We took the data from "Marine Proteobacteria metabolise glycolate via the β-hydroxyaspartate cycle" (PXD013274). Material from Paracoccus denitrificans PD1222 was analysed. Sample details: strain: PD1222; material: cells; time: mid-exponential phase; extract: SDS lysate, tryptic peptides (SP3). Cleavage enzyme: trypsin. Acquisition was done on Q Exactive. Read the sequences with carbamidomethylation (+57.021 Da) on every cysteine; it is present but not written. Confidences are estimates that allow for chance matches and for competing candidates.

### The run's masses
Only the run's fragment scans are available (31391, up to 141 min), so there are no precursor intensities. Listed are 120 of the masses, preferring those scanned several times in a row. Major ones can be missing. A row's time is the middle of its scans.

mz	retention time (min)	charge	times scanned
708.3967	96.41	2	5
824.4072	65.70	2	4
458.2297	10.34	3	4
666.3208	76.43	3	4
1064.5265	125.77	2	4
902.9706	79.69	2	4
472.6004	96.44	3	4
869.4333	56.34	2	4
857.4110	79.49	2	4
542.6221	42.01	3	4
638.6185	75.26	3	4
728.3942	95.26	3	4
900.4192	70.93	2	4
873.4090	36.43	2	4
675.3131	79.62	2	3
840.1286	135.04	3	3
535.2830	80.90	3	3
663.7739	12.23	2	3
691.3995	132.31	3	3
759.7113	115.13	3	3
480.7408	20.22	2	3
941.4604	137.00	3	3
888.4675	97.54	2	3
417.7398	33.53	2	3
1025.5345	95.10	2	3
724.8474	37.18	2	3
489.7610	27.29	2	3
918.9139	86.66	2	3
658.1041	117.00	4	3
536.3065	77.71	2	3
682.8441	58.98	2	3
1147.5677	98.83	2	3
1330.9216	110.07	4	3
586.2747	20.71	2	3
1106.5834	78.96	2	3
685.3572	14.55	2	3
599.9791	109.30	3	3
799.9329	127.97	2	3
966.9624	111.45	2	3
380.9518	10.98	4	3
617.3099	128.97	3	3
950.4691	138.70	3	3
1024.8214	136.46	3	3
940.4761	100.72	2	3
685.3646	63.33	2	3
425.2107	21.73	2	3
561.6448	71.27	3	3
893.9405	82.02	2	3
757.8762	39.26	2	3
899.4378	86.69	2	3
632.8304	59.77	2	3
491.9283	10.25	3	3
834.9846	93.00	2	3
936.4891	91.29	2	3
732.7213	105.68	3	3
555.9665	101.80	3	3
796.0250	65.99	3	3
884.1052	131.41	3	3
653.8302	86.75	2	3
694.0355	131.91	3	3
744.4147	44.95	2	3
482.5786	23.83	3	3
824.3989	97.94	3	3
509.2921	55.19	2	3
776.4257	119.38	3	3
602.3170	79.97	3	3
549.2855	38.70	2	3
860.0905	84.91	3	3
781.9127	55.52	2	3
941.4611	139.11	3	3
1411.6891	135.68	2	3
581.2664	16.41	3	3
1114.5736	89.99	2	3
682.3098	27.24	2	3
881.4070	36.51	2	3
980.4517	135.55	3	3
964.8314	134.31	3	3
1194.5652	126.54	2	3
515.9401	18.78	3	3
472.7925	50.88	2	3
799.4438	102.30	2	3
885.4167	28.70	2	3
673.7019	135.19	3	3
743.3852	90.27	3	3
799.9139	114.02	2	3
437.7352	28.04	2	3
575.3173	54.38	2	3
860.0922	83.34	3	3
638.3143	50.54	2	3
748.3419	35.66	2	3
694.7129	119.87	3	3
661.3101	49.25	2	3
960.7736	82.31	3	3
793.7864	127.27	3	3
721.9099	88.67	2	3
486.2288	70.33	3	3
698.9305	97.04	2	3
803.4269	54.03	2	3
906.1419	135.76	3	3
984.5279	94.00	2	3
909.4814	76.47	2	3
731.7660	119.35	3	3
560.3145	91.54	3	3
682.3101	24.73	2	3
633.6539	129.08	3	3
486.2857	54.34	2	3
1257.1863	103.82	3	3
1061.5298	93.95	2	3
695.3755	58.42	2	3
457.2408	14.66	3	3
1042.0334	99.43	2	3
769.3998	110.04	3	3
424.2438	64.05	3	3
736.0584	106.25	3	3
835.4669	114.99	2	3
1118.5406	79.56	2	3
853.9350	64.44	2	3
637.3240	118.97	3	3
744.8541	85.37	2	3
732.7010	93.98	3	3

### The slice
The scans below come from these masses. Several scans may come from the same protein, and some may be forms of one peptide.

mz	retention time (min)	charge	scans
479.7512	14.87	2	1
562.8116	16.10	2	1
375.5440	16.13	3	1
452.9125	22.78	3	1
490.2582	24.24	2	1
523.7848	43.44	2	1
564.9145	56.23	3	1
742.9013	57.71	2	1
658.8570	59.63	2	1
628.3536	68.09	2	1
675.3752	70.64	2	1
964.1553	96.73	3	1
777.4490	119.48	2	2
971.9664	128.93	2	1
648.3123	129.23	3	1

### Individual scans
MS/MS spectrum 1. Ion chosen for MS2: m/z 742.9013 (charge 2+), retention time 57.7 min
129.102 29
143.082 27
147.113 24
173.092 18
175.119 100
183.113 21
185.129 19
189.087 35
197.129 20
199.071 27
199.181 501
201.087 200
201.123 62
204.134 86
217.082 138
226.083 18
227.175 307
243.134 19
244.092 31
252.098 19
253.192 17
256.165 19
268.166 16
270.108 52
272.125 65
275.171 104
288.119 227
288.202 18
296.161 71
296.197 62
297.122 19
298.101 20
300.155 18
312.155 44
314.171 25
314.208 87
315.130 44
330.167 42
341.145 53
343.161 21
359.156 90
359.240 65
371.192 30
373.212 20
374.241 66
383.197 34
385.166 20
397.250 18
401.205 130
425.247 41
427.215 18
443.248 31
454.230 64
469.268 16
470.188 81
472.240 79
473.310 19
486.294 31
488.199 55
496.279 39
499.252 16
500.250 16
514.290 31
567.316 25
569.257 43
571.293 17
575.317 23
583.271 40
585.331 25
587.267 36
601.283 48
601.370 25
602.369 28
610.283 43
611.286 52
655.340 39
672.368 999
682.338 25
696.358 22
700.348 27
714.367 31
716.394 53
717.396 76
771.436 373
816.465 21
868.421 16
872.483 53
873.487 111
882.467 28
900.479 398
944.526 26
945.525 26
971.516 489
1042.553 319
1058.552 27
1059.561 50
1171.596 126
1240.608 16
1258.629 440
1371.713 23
Assignments: y1 = 175.119, y2 = 288.202, y3 = 359.240, y5 = 575.317, y6 = 672.368, y7 = 771.436, y8 = 900.479, y9 = 971.516, y10 = 1042.553, y11 = 1171.596, y12 = 1258.629, y13 = 1371.713, b2 = 227.175, b3 = 314.208, b4 = 443.248, b5 = 514.290, b7 = 714.367, y6-NH3 = 655.340, y8-H2O = 882.467, y12-H2O = 1240.608, b3-H2O = 296.197, b5-H2O = 496.279, b6-H2O = 567.316, b7-H2O = 696.358, a2 = 199.181, a5 = 486.294, internal AA = 143.082, internal EA-CO = 173.092, internal LS-H2O = 183.113, internal AI = 185.129, internal SE-CO = 189.087, internal VP = 197.129, internal SE-H2O = 199.071, internal EA = 201.087, internal LS = 201.123, internal SE = 217.082, internal SEA-H2O = 270.108, internal EAA = 272.125, internal SEA = 288.119, internal EAI-H2O = 296.161, internal AEV = 300.155, internal LSE-H2O = 312.155, internal EAI = 314.171, internal LSE = 330.167, internal SEAA = 359.156, internal AAEV = 371.192, internal LSEA = 401.205
Peptide call: ILSEAAEVPSEAIR
ID confidence: confident
Other contenders: none

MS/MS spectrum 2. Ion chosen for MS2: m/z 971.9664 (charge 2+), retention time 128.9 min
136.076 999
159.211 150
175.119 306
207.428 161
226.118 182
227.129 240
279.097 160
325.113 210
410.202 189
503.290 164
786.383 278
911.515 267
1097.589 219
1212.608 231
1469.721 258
Assignments: y1 = 175.119, y7 = 911.515, y9 = 1097.589, y10 = 1212.608, y12 = 1469.721
Peptide call: ESGSIEQDADIVMFVFR
ID confidence: probable
Other contenders: none

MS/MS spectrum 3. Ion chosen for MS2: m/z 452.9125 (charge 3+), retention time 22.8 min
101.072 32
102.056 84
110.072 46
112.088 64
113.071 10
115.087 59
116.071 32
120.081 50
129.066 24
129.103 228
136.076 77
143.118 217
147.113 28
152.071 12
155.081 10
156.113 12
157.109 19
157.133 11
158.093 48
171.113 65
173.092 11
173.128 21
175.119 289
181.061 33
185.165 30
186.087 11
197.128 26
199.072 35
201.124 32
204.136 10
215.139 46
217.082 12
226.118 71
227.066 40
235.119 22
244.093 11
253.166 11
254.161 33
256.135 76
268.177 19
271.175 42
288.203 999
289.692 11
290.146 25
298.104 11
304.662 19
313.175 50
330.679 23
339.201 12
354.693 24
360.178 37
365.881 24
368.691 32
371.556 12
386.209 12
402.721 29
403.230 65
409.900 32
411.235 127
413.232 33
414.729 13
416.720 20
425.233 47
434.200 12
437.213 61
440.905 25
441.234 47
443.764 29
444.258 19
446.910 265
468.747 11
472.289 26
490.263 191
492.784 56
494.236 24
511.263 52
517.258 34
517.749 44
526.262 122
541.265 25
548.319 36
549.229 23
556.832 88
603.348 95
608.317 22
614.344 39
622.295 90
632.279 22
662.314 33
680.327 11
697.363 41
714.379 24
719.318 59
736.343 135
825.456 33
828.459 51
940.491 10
Assignments: y1 = 175.119, y2 = 288.203, y3 = 403.230, y4 = 490.263, y5 = 603.348, y7 = 828.459, y7²⁺ = 414.729, y8²⁺ = 492.784, y9²⁺ = 556.832, y9³⁺ = 371.556, y10²⁺ = 614.344, y10³⁺ = 409.900, y1-H2O = 157.109, y1-NH3 = 158.093, y2-NH3 = 271.175, y6-NH3 = 714.379, y9-NH3²⁺ = 548.319, b2-H2O = 227.066, b4-H2O = 511.263, b4-H2O²⁺ = 256.135, b5-H2O = 608.317, b5-H2O²⁺ = 304.662, b6-H2O²⁺ = 368.691, b7-H2O²⁺ = 425.233, b8-H2O²⁺ = 468.747, b9-H2O²⁺ = 526.262, a1 = 102.056, a2 = 217.082, parent-H2O³⁺ = 446.910, internal LS-CO = 173.128, internal LS = 201.124, internal PQ = 226.118, internal RP = 254.161, internal PQL = 339.201, internal PQLSD = 541.265, immonium Q = 101.072, immonium R-NH3 = 112.088
Peptide call: EDKRPQLSDLR
ID confidence: confident
Other contenders: none

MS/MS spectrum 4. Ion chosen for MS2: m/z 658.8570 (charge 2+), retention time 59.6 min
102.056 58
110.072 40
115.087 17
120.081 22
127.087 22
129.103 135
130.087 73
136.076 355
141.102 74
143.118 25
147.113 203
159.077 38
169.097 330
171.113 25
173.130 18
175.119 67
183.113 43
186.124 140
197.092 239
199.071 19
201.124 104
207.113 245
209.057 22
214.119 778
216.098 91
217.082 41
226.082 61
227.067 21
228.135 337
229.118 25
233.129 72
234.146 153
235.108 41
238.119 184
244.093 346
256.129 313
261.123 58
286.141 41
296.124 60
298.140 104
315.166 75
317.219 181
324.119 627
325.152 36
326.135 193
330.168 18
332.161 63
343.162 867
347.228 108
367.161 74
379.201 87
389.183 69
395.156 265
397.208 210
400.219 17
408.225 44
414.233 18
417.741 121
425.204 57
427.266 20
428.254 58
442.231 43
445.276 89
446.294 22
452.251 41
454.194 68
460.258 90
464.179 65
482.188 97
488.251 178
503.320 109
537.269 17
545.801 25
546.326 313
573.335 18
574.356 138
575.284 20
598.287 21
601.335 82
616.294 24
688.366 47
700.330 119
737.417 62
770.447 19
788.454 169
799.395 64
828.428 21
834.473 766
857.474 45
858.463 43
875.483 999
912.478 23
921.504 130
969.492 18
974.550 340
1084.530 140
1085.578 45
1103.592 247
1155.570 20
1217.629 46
Assignments: y1 = 147.113, y3 = 317.219, y4 = 445.276, y5 = 546.326, y7 = 788.454, y8 = 875.483, y9 = 974.550, y10 = 1103.592, y11 = 1217.629, b2 = 214.119, b3 = 343.162, b4 = 442.231, y1-H2O = 129.103, y1-NH3 = 130.087, y4-H2O = 427.266, y4-NH3 = 428.254, y7-H2O = 770.447, y8-H2O = 857.474, y8-NH3 = 858.463, y10-H2O = 1085.578, b2-NH3 = 197.092, b3-H2O = 325.152, b3-NH3 = 326.135, b4-NH3 = 425.204, a2 = 186.124, a3 = 315.166, a4 = 414.233, internal GL-CO = 143.118, internal GL = 171.113, internal SE-H2O = 199.071, internal EV-CO = 201.124, internal NE-CO = 216.098, internal SE = 217.082, internal NE-H2O = 226.082, internal EV = 229.118, internal NE = 244.093, internal SEI = 330.168, internal ITQG = 400.219, immonium E = 102.056
Peptide call: VNEVSEITQGLK
ID confidence: confident
Other contenders: none

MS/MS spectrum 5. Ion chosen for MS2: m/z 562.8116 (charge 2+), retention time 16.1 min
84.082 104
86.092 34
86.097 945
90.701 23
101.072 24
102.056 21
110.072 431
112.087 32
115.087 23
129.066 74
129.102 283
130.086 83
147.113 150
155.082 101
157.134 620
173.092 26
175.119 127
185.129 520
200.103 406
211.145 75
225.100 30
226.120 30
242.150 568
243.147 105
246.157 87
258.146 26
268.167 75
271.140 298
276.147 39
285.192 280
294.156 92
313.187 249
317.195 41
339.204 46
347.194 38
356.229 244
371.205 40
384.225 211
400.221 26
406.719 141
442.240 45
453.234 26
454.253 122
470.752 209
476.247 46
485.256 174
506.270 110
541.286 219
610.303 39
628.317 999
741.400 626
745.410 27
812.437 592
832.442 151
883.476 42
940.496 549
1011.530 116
Assignments: y1 = 175.119, y2 = 246.157, y3 = 317.195, y4 = 454.253, y5 = 541.286, y6 = 628.317, y7 = 741.400, y7²⁺ = 371.205, y8 = 812.437, y8²⁺ = 406.719, y9 = 883.476, y9²⁺ = 442.240, y10 = 940.496, y10²⁺ = 470.752, y11 = 1011.530, y11²⁺ = 506.270, b2 = 185.129, b3 = 242.150, b4 = 313.187, b5 = 384.225, y6-H2O = 610.303, a2 = 157.134, a4 = 285.192, a5 = 356.229, internal AG-CO = 101.072, internal AG = 129.066, internal AGA = 200.103, internal SH = 225.100, internal AGAA = 271.140, immonium L/I = 86.097, immonium H = 110.072, immonium R-NH3 = 112.087
Peptide call: LAGAAISSHAAR
ID confidence: confident
Other contenders: none
Further peaks fit a co-eluting peptide: GVHSGLVEAEK [z=2] - y1 = 147.113, b3 = 294.156, y3 = 347.194, y7 = 745.410, y8 = 832.442

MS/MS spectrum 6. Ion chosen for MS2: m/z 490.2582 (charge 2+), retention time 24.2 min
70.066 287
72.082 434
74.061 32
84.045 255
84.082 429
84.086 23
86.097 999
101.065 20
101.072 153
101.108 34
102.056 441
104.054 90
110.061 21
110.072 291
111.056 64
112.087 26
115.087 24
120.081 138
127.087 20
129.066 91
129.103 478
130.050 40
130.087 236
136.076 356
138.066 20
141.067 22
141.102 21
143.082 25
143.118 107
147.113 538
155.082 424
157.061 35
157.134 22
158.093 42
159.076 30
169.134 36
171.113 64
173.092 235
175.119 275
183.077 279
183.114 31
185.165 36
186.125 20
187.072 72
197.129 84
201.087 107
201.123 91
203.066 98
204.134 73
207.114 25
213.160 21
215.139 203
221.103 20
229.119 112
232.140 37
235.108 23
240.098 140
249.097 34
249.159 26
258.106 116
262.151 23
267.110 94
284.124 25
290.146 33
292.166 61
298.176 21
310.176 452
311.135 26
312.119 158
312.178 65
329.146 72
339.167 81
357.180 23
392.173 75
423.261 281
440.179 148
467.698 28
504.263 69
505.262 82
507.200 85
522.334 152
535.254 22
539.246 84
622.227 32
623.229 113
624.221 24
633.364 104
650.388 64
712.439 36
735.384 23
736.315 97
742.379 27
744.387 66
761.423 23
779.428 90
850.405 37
Assignments: y1 = 147.113, y2 = 310.176, y3 = 423.261, y4 = 522.334, y5 = 650.388, y6 = 779.428, b2 = 201.087, y1-H2O = 129.103, y1-NH3 = 130.087, y2-H2O = 292.166, y5-NH3 = 633.364, y6-H2O = 761.423, b2-H2O = 183.077, b3-H2O = 312.119, b4-H2O = 440.179, b5-H2O = 539.246, a1 = 102.056, a2 = 173.092, internal VL-CO = 185.165, internal VL = 213.160, internal AEQ-H2O = 311.135, internal AEQ = 329.146, internal EQV-H2O = 339.167, internal EQV = 357.180, immonium V = 72.082, immonium E-H2O = 84.045, immonium K-NH3 = 84.082, immonium L/I = 86.097, immonium Q = 101.072, immonium K = 101.108, immonium Y = 136.076
Peptide call: EAEQVLYK
ID confidence: confident
Other contenders: none

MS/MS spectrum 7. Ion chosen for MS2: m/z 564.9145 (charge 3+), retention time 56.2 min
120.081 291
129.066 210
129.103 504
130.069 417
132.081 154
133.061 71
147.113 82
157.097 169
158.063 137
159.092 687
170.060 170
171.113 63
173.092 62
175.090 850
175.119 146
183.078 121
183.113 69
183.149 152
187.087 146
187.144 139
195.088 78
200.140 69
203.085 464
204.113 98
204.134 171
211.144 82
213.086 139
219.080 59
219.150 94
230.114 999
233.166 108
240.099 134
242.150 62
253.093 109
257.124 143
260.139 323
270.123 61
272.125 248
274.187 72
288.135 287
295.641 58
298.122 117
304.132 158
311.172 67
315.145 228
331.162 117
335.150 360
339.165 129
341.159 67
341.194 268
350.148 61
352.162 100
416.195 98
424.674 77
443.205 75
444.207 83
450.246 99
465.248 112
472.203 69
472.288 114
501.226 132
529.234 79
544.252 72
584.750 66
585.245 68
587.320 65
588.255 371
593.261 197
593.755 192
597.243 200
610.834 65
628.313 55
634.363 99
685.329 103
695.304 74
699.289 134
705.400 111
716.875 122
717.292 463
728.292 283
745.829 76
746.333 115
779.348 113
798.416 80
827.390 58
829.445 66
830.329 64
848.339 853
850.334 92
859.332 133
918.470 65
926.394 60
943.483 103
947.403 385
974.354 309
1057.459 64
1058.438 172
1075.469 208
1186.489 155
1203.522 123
Assignments: y1 = 147.113, y2 = 204.134, y3 = 341.194, y4 = 501.226, y5 = 588.255, y6 = 717.292, y7 = 848.339, y7²⁺ = 424.674, y8 = 947.403, y9 = 1075.469, y10 = 1203.522, y11²⁺ = 695.304, y12²⁺ = 745.829, b2 = 203.085, b3 = 304.132, b6 = 746.333, y1-H2O = 129.103, y6-H2O = 699.289, y6-H2O²⁺ = 350.148, y7-H2O = 830.329, y9-H2O = 1057.459, y9-NH3 = 1058.438, y9-H2O²⁺ = 529.234, y10-NH3 = 1186.489, y10-H2O²⁺ = 593.261, y10-NH3²⁺ = 593.755, b4-H2O = 472.203, b7-H2O = 827.390, a2 = 175.090, internal TWQ = 416.195, internal WQQ = 443.205, internal TWQQ = 544.252, immonium W = 159.092
Peptide call: MATWQQVMESCHGK
ID confidence: confident
Other contenders: none

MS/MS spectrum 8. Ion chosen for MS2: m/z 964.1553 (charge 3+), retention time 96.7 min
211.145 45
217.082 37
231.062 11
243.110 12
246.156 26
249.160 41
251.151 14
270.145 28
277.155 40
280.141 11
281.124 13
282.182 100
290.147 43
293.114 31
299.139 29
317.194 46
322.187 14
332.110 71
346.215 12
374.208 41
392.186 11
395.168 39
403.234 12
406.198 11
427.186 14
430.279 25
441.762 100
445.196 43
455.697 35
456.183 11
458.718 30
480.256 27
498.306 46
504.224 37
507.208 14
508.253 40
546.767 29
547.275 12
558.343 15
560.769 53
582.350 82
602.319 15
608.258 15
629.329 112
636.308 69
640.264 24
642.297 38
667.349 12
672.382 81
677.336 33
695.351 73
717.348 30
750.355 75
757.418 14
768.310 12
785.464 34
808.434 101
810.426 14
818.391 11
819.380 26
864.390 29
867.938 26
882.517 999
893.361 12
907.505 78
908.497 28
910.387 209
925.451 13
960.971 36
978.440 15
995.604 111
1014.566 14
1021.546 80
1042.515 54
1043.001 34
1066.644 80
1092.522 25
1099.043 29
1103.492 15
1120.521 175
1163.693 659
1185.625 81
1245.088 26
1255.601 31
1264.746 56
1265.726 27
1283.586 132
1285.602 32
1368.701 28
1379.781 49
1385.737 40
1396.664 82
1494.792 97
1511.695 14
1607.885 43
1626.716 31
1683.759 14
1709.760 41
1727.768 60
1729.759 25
Assignments: y2 = 246.156, y3 = 317.194, y4 = 430.279, y5 = 558.343, y6 = 672.382, y7 = 785.464, y8 = 882.517, y8²⁺ = 441.762, y9 = 995.604, y9²⁺ = 498.306, y10 = 1066.644, y11 = 1163.693, y11²⁺ = 582.350, y12 = 1264.746, y13 = 1379.781, y14 = 1494.792, y15 = 1607.885, b3 = 280.141, b4 = 395.168, b5 = 508.253, b6 = 636.308, b7 = 750.355, b8 = 910.387, b8²⁺ = 455.697, b9²⁺ = 504.224, b10 = 1120.521, b10²⁺ = 560.769, b11 = 1283.586, b11²⁺ = 642.297, b12 = 1396.664, b13 = 1511.695, b14 = 1626.716, b15 = 1727.768, b15²⁺ = 864.390, b8-NH3 = 893.361, b10-NH3 = 1103.492, b15-H2O = 1709.760, a10 = 1092.522, internal PL = 211.145, internal DT = 217.082, internal DD = 231.062, internal QN = 243.110, internal LY-CO = 249.160, internal TPA = 270.145, internal LY = 277.155, internal PAL = 282.182, internal DDT = 332.110, internal PLY = 374.208, internal YID = 392.186, internal IDDT = 445.196, internal YIDD = 507.208, internal PLYID = 602.319, internal PLYIDD = 717.348
Peptide call: AAHDLQNCPLYIDDTPALPINQLAAR
ID confidence: confident
Other contenders: none
Further peaks fit a co-eluting peptide: LHASAGSALVNPSYYELYADDAYTVGNSGLKPEINR [z=4] - b2 = 251.151, b3 = 322.187, b5 = 480.256, b8 = 695.351, b9 = 808.434, b10 = 907.505, b11 = 1021.546, b14 = 1368.701

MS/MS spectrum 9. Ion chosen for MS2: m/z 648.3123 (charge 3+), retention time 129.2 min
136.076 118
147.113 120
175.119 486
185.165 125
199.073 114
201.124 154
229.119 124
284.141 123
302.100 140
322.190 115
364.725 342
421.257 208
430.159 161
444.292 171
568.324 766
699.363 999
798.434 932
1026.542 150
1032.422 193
Assignments: y1 = 175.119, y2 = 322.190, y3 = 421.257, y4 = 568.324, y5 = 699.363, y6 = 798.434, y8 = 1026.542, b10 = 1032.422, b2-H2O = 199.073, internal SI = 201.124, internal DI = 229.119, internal DAD = 302.100, internal QDAD = 430.159
Peptide call: ESGSIEQDADIVMFVFR
ID confidence: confident
Other contenders: none

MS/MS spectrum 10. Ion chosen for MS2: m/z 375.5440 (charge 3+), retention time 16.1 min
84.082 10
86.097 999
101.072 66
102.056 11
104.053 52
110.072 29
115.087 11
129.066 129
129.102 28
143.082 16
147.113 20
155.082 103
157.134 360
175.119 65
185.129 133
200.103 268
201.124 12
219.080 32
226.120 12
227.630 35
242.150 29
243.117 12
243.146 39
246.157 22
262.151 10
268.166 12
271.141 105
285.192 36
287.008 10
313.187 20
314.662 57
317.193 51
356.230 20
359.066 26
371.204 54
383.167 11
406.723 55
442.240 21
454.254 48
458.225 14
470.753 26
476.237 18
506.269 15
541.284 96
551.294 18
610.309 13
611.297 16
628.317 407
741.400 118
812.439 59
The same neutral mass as scan 5, at another charge and at about the same time. The peaks in common include scan 5's y6, y7, y7²⁺, y8, y8²⁺, y9²⁺, y10²⁺ and y11²⁺.
Assignments: y1 = 175.119, y2 = 246.157, y3 = 317.193, y4 = 454.254, y4²⁺ = 227.630, y5 = 541.284, y6 = 628.317, y6²⁺ = 314.662, y7 = 741.400, y7²⁺ = 371.204, y8 = 812.439, y8²⁺ = 406.723, y9²⁺ = 442.240, y10²⁺ = 470.753, y11²⁺ = 506.269, b2 = 185.129, b3 = 242.150, b4 = 313.187, y6-H2O = 610.309, a2 = 157.134, a4 = 285.192, internal AG-CO = 101.072, internal AA-CO = 115.087, internal AG = 129.066, internal AA = 143.082, internal AGA = 200.103, internal IS = 201.124, internal AGAA = 271.141, internal SSHA = 383.167, immonium L/I = 86.097, immonium H = 110.072
Peptide call: LAGAAISSHAAR
ID confidence: confident
Other contenders: none

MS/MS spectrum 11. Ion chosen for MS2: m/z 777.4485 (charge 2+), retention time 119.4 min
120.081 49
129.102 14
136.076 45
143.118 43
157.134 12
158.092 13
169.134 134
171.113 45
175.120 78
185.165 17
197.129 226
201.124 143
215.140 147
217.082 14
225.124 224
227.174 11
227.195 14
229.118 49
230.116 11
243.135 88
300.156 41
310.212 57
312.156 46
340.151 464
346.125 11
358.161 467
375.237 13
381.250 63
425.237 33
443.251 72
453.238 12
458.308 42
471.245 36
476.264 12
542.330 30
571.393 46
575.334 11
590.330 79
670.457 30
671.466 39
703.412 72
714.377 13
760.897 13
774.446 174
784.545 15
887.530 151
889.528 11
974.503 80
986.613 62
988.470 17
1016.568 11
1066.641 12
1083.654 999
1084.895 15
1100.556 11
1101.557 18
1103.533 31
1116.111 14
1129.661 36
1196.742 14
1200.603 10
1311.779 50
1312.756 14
Assignments: y1 = 175.120, y3 = 375.237, y5 = 590.330, y6 = 703.412, y7 = 774.446, y8 = 887.530, y9 = 986.613, y10 = 1083.654, y10²⁺ = 542.330, y11 = 1196.742, y12 = 1311.779, b2 = 243.135, b3 = 358.161, b4 = 471.245, y1-NH3 = 158.092, y10-NH3 = 1066.641, b2-H2O = 225.124, b3-H2O = 340.151, b4-H2O = 453.238, a2 = 215.140, a4 = 443.251, internal PV-CO = 169.134, internal PV = 197.129, internal LS = 201.124, internal LD = 229.118, internal IPV = 310.212, internal PVIA = 381.250, internal DIPV = 425.237
Peptide call: ELDIPVIALSQLSR
ID confidence: confident
Other contenders: none

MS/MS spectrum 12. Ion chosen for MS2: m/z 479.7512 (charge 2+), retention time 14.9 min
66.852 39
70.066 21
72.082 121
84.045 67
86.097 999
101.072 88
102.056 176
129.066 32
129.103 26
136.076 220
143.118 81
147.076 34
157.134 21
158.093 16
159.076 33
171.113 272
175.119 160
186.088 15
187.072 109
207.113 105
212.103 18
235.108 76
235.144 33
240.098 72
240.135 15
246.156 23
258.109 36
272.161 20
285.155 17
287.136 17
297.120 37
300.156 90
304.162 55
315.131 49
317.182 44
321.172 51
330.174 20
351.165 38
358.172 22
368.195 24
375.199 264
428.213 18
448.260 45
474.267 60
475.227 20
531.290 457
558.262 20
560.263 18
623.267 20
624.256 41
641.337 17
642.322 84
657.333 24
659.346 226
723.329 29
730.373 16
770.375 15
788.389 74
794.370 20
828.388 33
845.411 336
Assignments: y1 = 175.119, y2 = 304.162, y3 = 375.199, y4 = 474.267, y5 = 531.290, y6 = 659.346, y6²⁺ = 330.174, y7 = 788.389, y8 = 845.411, b2 = 171.113, b3 = 300.156, b4 = 428.213, y1-NH3 = 158.093, y2-NH3 = 287.136, y3-NH3 = 358.172, y6-H2O = 641.337, y6-NH3 = 642.322, y6-H2O²⁺ = 321.172, y7-H2O = 770.375, y8-NH3 = 828.388, a2 = 143.118, a3 = 272.161, internal GE-CO = 159.076, internal QG = 186.088, internal GE = 187.072, internal EQ-H2O = 240.098, internal EQ = 258.109, internal QGV = 285.155, internal GEQ-H2O = 297.120, internal GEQ = 315.131, immonium V = 72.082, immonium E-H2O = 84.045, immonium L/I = 86.097, immonium Q = 101.072, immonium E = 102.056
Peptide call: LGEQGVAER
ID confidence: confident
Other contenders: none

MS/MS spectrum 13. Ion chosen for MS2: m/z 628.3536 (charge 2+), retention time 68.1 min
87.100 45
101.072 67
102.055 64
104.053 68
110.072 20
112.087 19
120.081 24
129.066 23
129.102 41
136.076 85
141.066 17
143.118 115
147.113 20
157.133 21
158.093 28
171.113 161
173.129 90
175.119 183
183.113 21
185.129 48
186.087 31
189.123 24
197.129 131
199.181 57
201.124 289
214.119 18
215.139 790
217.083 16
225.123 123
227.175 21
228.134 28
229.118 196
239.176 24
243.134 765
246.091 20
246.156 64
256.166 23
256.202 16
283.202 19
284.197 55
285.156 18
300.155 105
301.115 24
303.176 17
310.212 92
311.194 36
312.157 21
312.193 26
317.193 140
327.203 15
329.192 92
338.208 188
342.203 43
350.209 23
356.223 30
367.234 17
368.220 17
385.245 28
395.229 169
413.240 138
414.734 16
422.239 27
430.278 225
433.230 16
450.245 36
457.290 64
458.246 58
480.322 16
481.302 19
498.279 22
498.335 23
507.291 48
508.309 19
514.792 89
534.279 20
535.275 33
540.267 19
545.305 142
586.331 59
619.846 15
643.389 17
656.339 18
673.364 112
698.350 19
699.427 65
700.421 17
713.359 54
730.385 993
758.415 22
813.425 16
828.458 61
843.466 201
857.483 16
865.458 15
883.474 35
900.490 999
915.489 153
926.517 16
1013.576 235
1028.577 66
Assignments: y1 = 175.119, y2 = 246.156, y3 = 317.193, y4 = 430.278, y5 = 545.305, y6 = 673.364, y7 = 730.385, y8 = 843.466, y8²⁺ = 422.239, y9 = 900.490, y10 = 1013.576, y10²⁺ = 507.291, b2 = 243.134, b4 = 413.240, y1-NH3 = 158.093, y6-NH3 = 656.339, y7-NH3 = 713.359, b2-H2O = 225.123, b3-H2O = 338.208, b4-H2O = 395.229, b5-H2O = 508.309, a1 = 102.055, a2 = 215.139, a4 = 385.245, parent-NH3²⁺ = 619.846, internal IG-CO = 143.118, internal IA-CO = 157.133, internal IG = 171.113, internal IA = 185.129, internal GQ = 186.087, internal LI-CO = 199.181, internal DI-CO = 201.124, internal LI = 227.175, internal GLG = 228.134, internal DI = 229.118, internal IAA = 256.166, internal LIG = 284.197, internal DIA = 300.155, internal GQD = 301.115, immonium Q = 101.072, immonium R-NH3 = 112.087
Peptide call: ELIGLGQDIAAR
ID confidence: confident
Other contenders: none

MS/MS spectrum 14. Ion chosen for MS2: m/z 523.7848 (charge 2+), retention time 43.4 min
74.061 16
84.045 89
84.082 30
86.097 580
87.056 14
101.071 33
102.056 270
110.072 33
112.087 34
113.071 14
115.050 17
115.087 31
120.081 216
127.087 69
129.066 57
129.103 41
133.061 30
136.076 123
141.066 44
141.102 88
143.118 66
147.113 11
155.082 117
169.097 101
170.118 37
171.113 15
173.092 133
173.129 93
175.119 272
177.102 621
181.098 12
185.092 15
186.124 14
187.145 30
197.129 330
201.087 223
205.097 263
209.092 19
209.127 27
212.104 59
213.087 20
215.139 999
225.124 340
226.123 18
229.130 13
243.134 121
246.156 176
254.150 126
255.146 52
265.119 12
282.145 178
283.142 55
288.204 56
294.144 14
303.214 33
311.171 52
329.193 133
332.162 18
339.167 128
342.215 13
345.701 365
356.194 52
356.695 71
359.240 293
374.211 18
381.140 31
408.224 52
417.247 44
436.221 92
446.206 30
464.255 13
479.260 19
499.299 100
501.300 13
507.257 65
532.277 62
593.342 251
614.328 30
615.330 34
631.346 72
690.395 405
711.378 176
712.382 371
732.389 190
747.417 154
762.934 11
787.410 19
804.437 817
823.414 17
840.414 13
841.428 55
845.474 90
Assignments: y1 = 175.119, y2 = 246.156, y3 = 359.240, y5 = 593.342, y6 = 690.395, y6²⁺ = 345.701, y7 = 747.417, y7²⁺ = 374.211, y8 = 804.437, b2 = 243.134, y2-NH3 = 229.130, y3-NH3 = 342.215, y8-NH3 = 787.410, b2-H2O = 225.124, b3-H2O = 282.145, b4-H2O = 339.167, b5-H2O = 436.221, b6-H2O = 507.257, a1 = 102.056, a2 = 215.139, internal GG-CO = 87.056, internal GG = 115.050, internal GP-CO = 127.087, internal PA-CO = 141.102, internal LG-CO = 143.118, internal GP = 155.082, internal PA = 169.097, internal LG = 171.113, internal GGP = 212.104, internal GGPA = 283.142, internal PAY = 332.162, immonium E-H2O = 84.045, immonium L/I = 86.097, immonium R-NH3 = 112.087, immonium Y = 136.076
Peptide call: ELGGPAYLAR
ID confidence: confident
Other contenders: none

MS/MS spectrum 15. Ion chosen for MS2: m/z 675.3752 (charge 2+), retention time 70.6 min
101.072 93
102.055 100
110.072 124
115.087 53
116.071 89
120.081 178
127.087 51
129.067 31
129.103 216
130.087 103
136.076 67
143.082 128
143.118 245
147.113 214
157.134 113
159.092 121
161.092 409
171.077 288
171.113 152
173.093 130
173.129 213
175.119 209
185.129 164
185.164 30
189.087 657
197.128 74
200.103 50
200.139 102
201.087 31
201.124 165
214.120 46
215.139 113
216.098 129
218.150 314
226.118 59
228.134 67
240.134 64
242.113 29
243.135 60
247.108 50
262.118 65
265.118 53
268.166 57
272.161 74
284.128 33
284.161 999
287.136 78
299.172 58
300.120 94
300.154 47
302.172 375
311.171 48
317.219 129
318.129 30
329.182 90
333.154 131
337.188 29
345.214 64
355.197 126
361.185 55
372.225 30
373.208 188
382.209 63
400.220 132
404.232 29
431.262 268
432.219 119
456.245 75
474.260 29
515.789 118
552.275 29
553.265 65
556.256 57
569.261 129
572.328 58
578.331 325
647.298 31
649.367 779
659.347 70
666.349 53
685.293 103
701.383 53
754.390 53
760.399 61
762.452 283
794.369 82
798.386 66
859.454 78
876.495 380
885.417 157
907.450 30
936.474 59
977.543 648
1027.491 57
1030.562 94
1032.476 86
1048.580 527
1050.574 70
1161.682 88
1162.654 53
Assignments: y1 = 147.113, y2 = 218.150, y3 = 317.219, y4 = 431.262, y5 = 578.331, y6 = 649.367, y7 = 762.452, y8 = 876.495, y9 = 977.543, y10 = 1048.580, b2 = 189.087, b3 = 302.172, b4 = 373.208, b5 = 474.260, b7 = 701.383, y1-H2O = 129.103, y1-NH3 = 130.087, y2-H2O = 200.139, y2-NH3 = 201.124, y10-H2O = 1030.562, y10-H2O²⁺ = 515.789, y11-H2O²⁺ = 572.328, b2-H2O = 171.077, b3-H2O = 284.161, b4-H2O = 355.197, b5-H2O = 456.245, a2 = 161.092, a4 = 345.214, internal VA-CO = 143.118, internal LA-CO = 157.134, internal VA = 171.113, internal AT = 173.093, internal LA = 185.129, internal NV = 214.120, internal TN = 216.098, internal NI = 228.134, internal FN = 262.118, internal SLA = 272.161, internal ATN = 287.136, internal NIA = 299.172, internal TNI-H2O = 311.171, internal TNI = 329.182, internal AFN = 333.154, internal FNV = 361.185, internal LATN = 400.220, immonium F = 120.081
Peptide call: TSLATNIAFNVAK
ID confidence: confident
Other contenders: none

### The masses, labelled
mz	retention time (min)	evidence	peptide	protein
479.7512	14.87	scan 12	LGEQGVAER	Replicative DNA helicase (A1BAI9)
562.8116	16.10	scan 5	LAGAAISSHAAR	Replicative DNA helicase (A1BAI9)
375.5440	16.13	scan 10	LAGAAISSHAAR	Replicative DNA helicase (A1BAI9)
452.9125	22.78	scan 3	EDKRPQLSDLR	Replicative DNA helicase (A1BAI9)
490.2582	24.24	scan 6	EAEQVLYK	Replicative DNA helicase (A1BAI9)
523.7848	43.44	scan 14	ELGGPAYLAR	Replicative DNA helicase (A1BAI9)
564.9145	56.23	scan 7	MATWQQVMESCHGK	Replicative DNA helicase (A1BAI9)
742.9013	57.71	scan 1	ILSEAAEVPSEAIR	Replicative DNA helicase (A1BAI9)
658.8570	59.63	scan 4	VNEVSEITQGLK	Replicative DNA helicase (A1BAI9)
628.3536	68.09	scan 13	ELIGLGQDIAAR	Replicative DNA helicase (A1BAI9)
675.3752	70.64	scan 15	TSLATNIAFNVAK	Replicative DNA helicase (A1BAI9)
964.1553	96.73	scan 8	AAHDLQNCPLYIDDTPALPINQLAAR	Replicative DNA helicase (A1BAI9)
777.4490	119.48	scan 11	ELDIPVIALSQLSR	Replicative DNA helicase (A1BAI9)
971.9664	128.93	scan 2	ESGSIEQDADIVMFVFR	Replicative DNA helicase (A1BAI9)
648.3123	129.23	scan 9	ESGSIEQDADIVMFVFR	Replicative DNA helicase (A1BAI9)

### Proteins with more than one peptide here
- Scans 1, 2, 3, 4, 5, 6, 7, 8, 9, 10, 11, 12, 13, 14 and 15: 13 peptides of Replicative DNA helicase (Pden_4469, A1BAI9). These scans cover residues 96-117, 131-142, 158-174, 234-246, 282-295, 310-335, 366-377, 382-395, 401-428 and 446-459 of its 499 residues.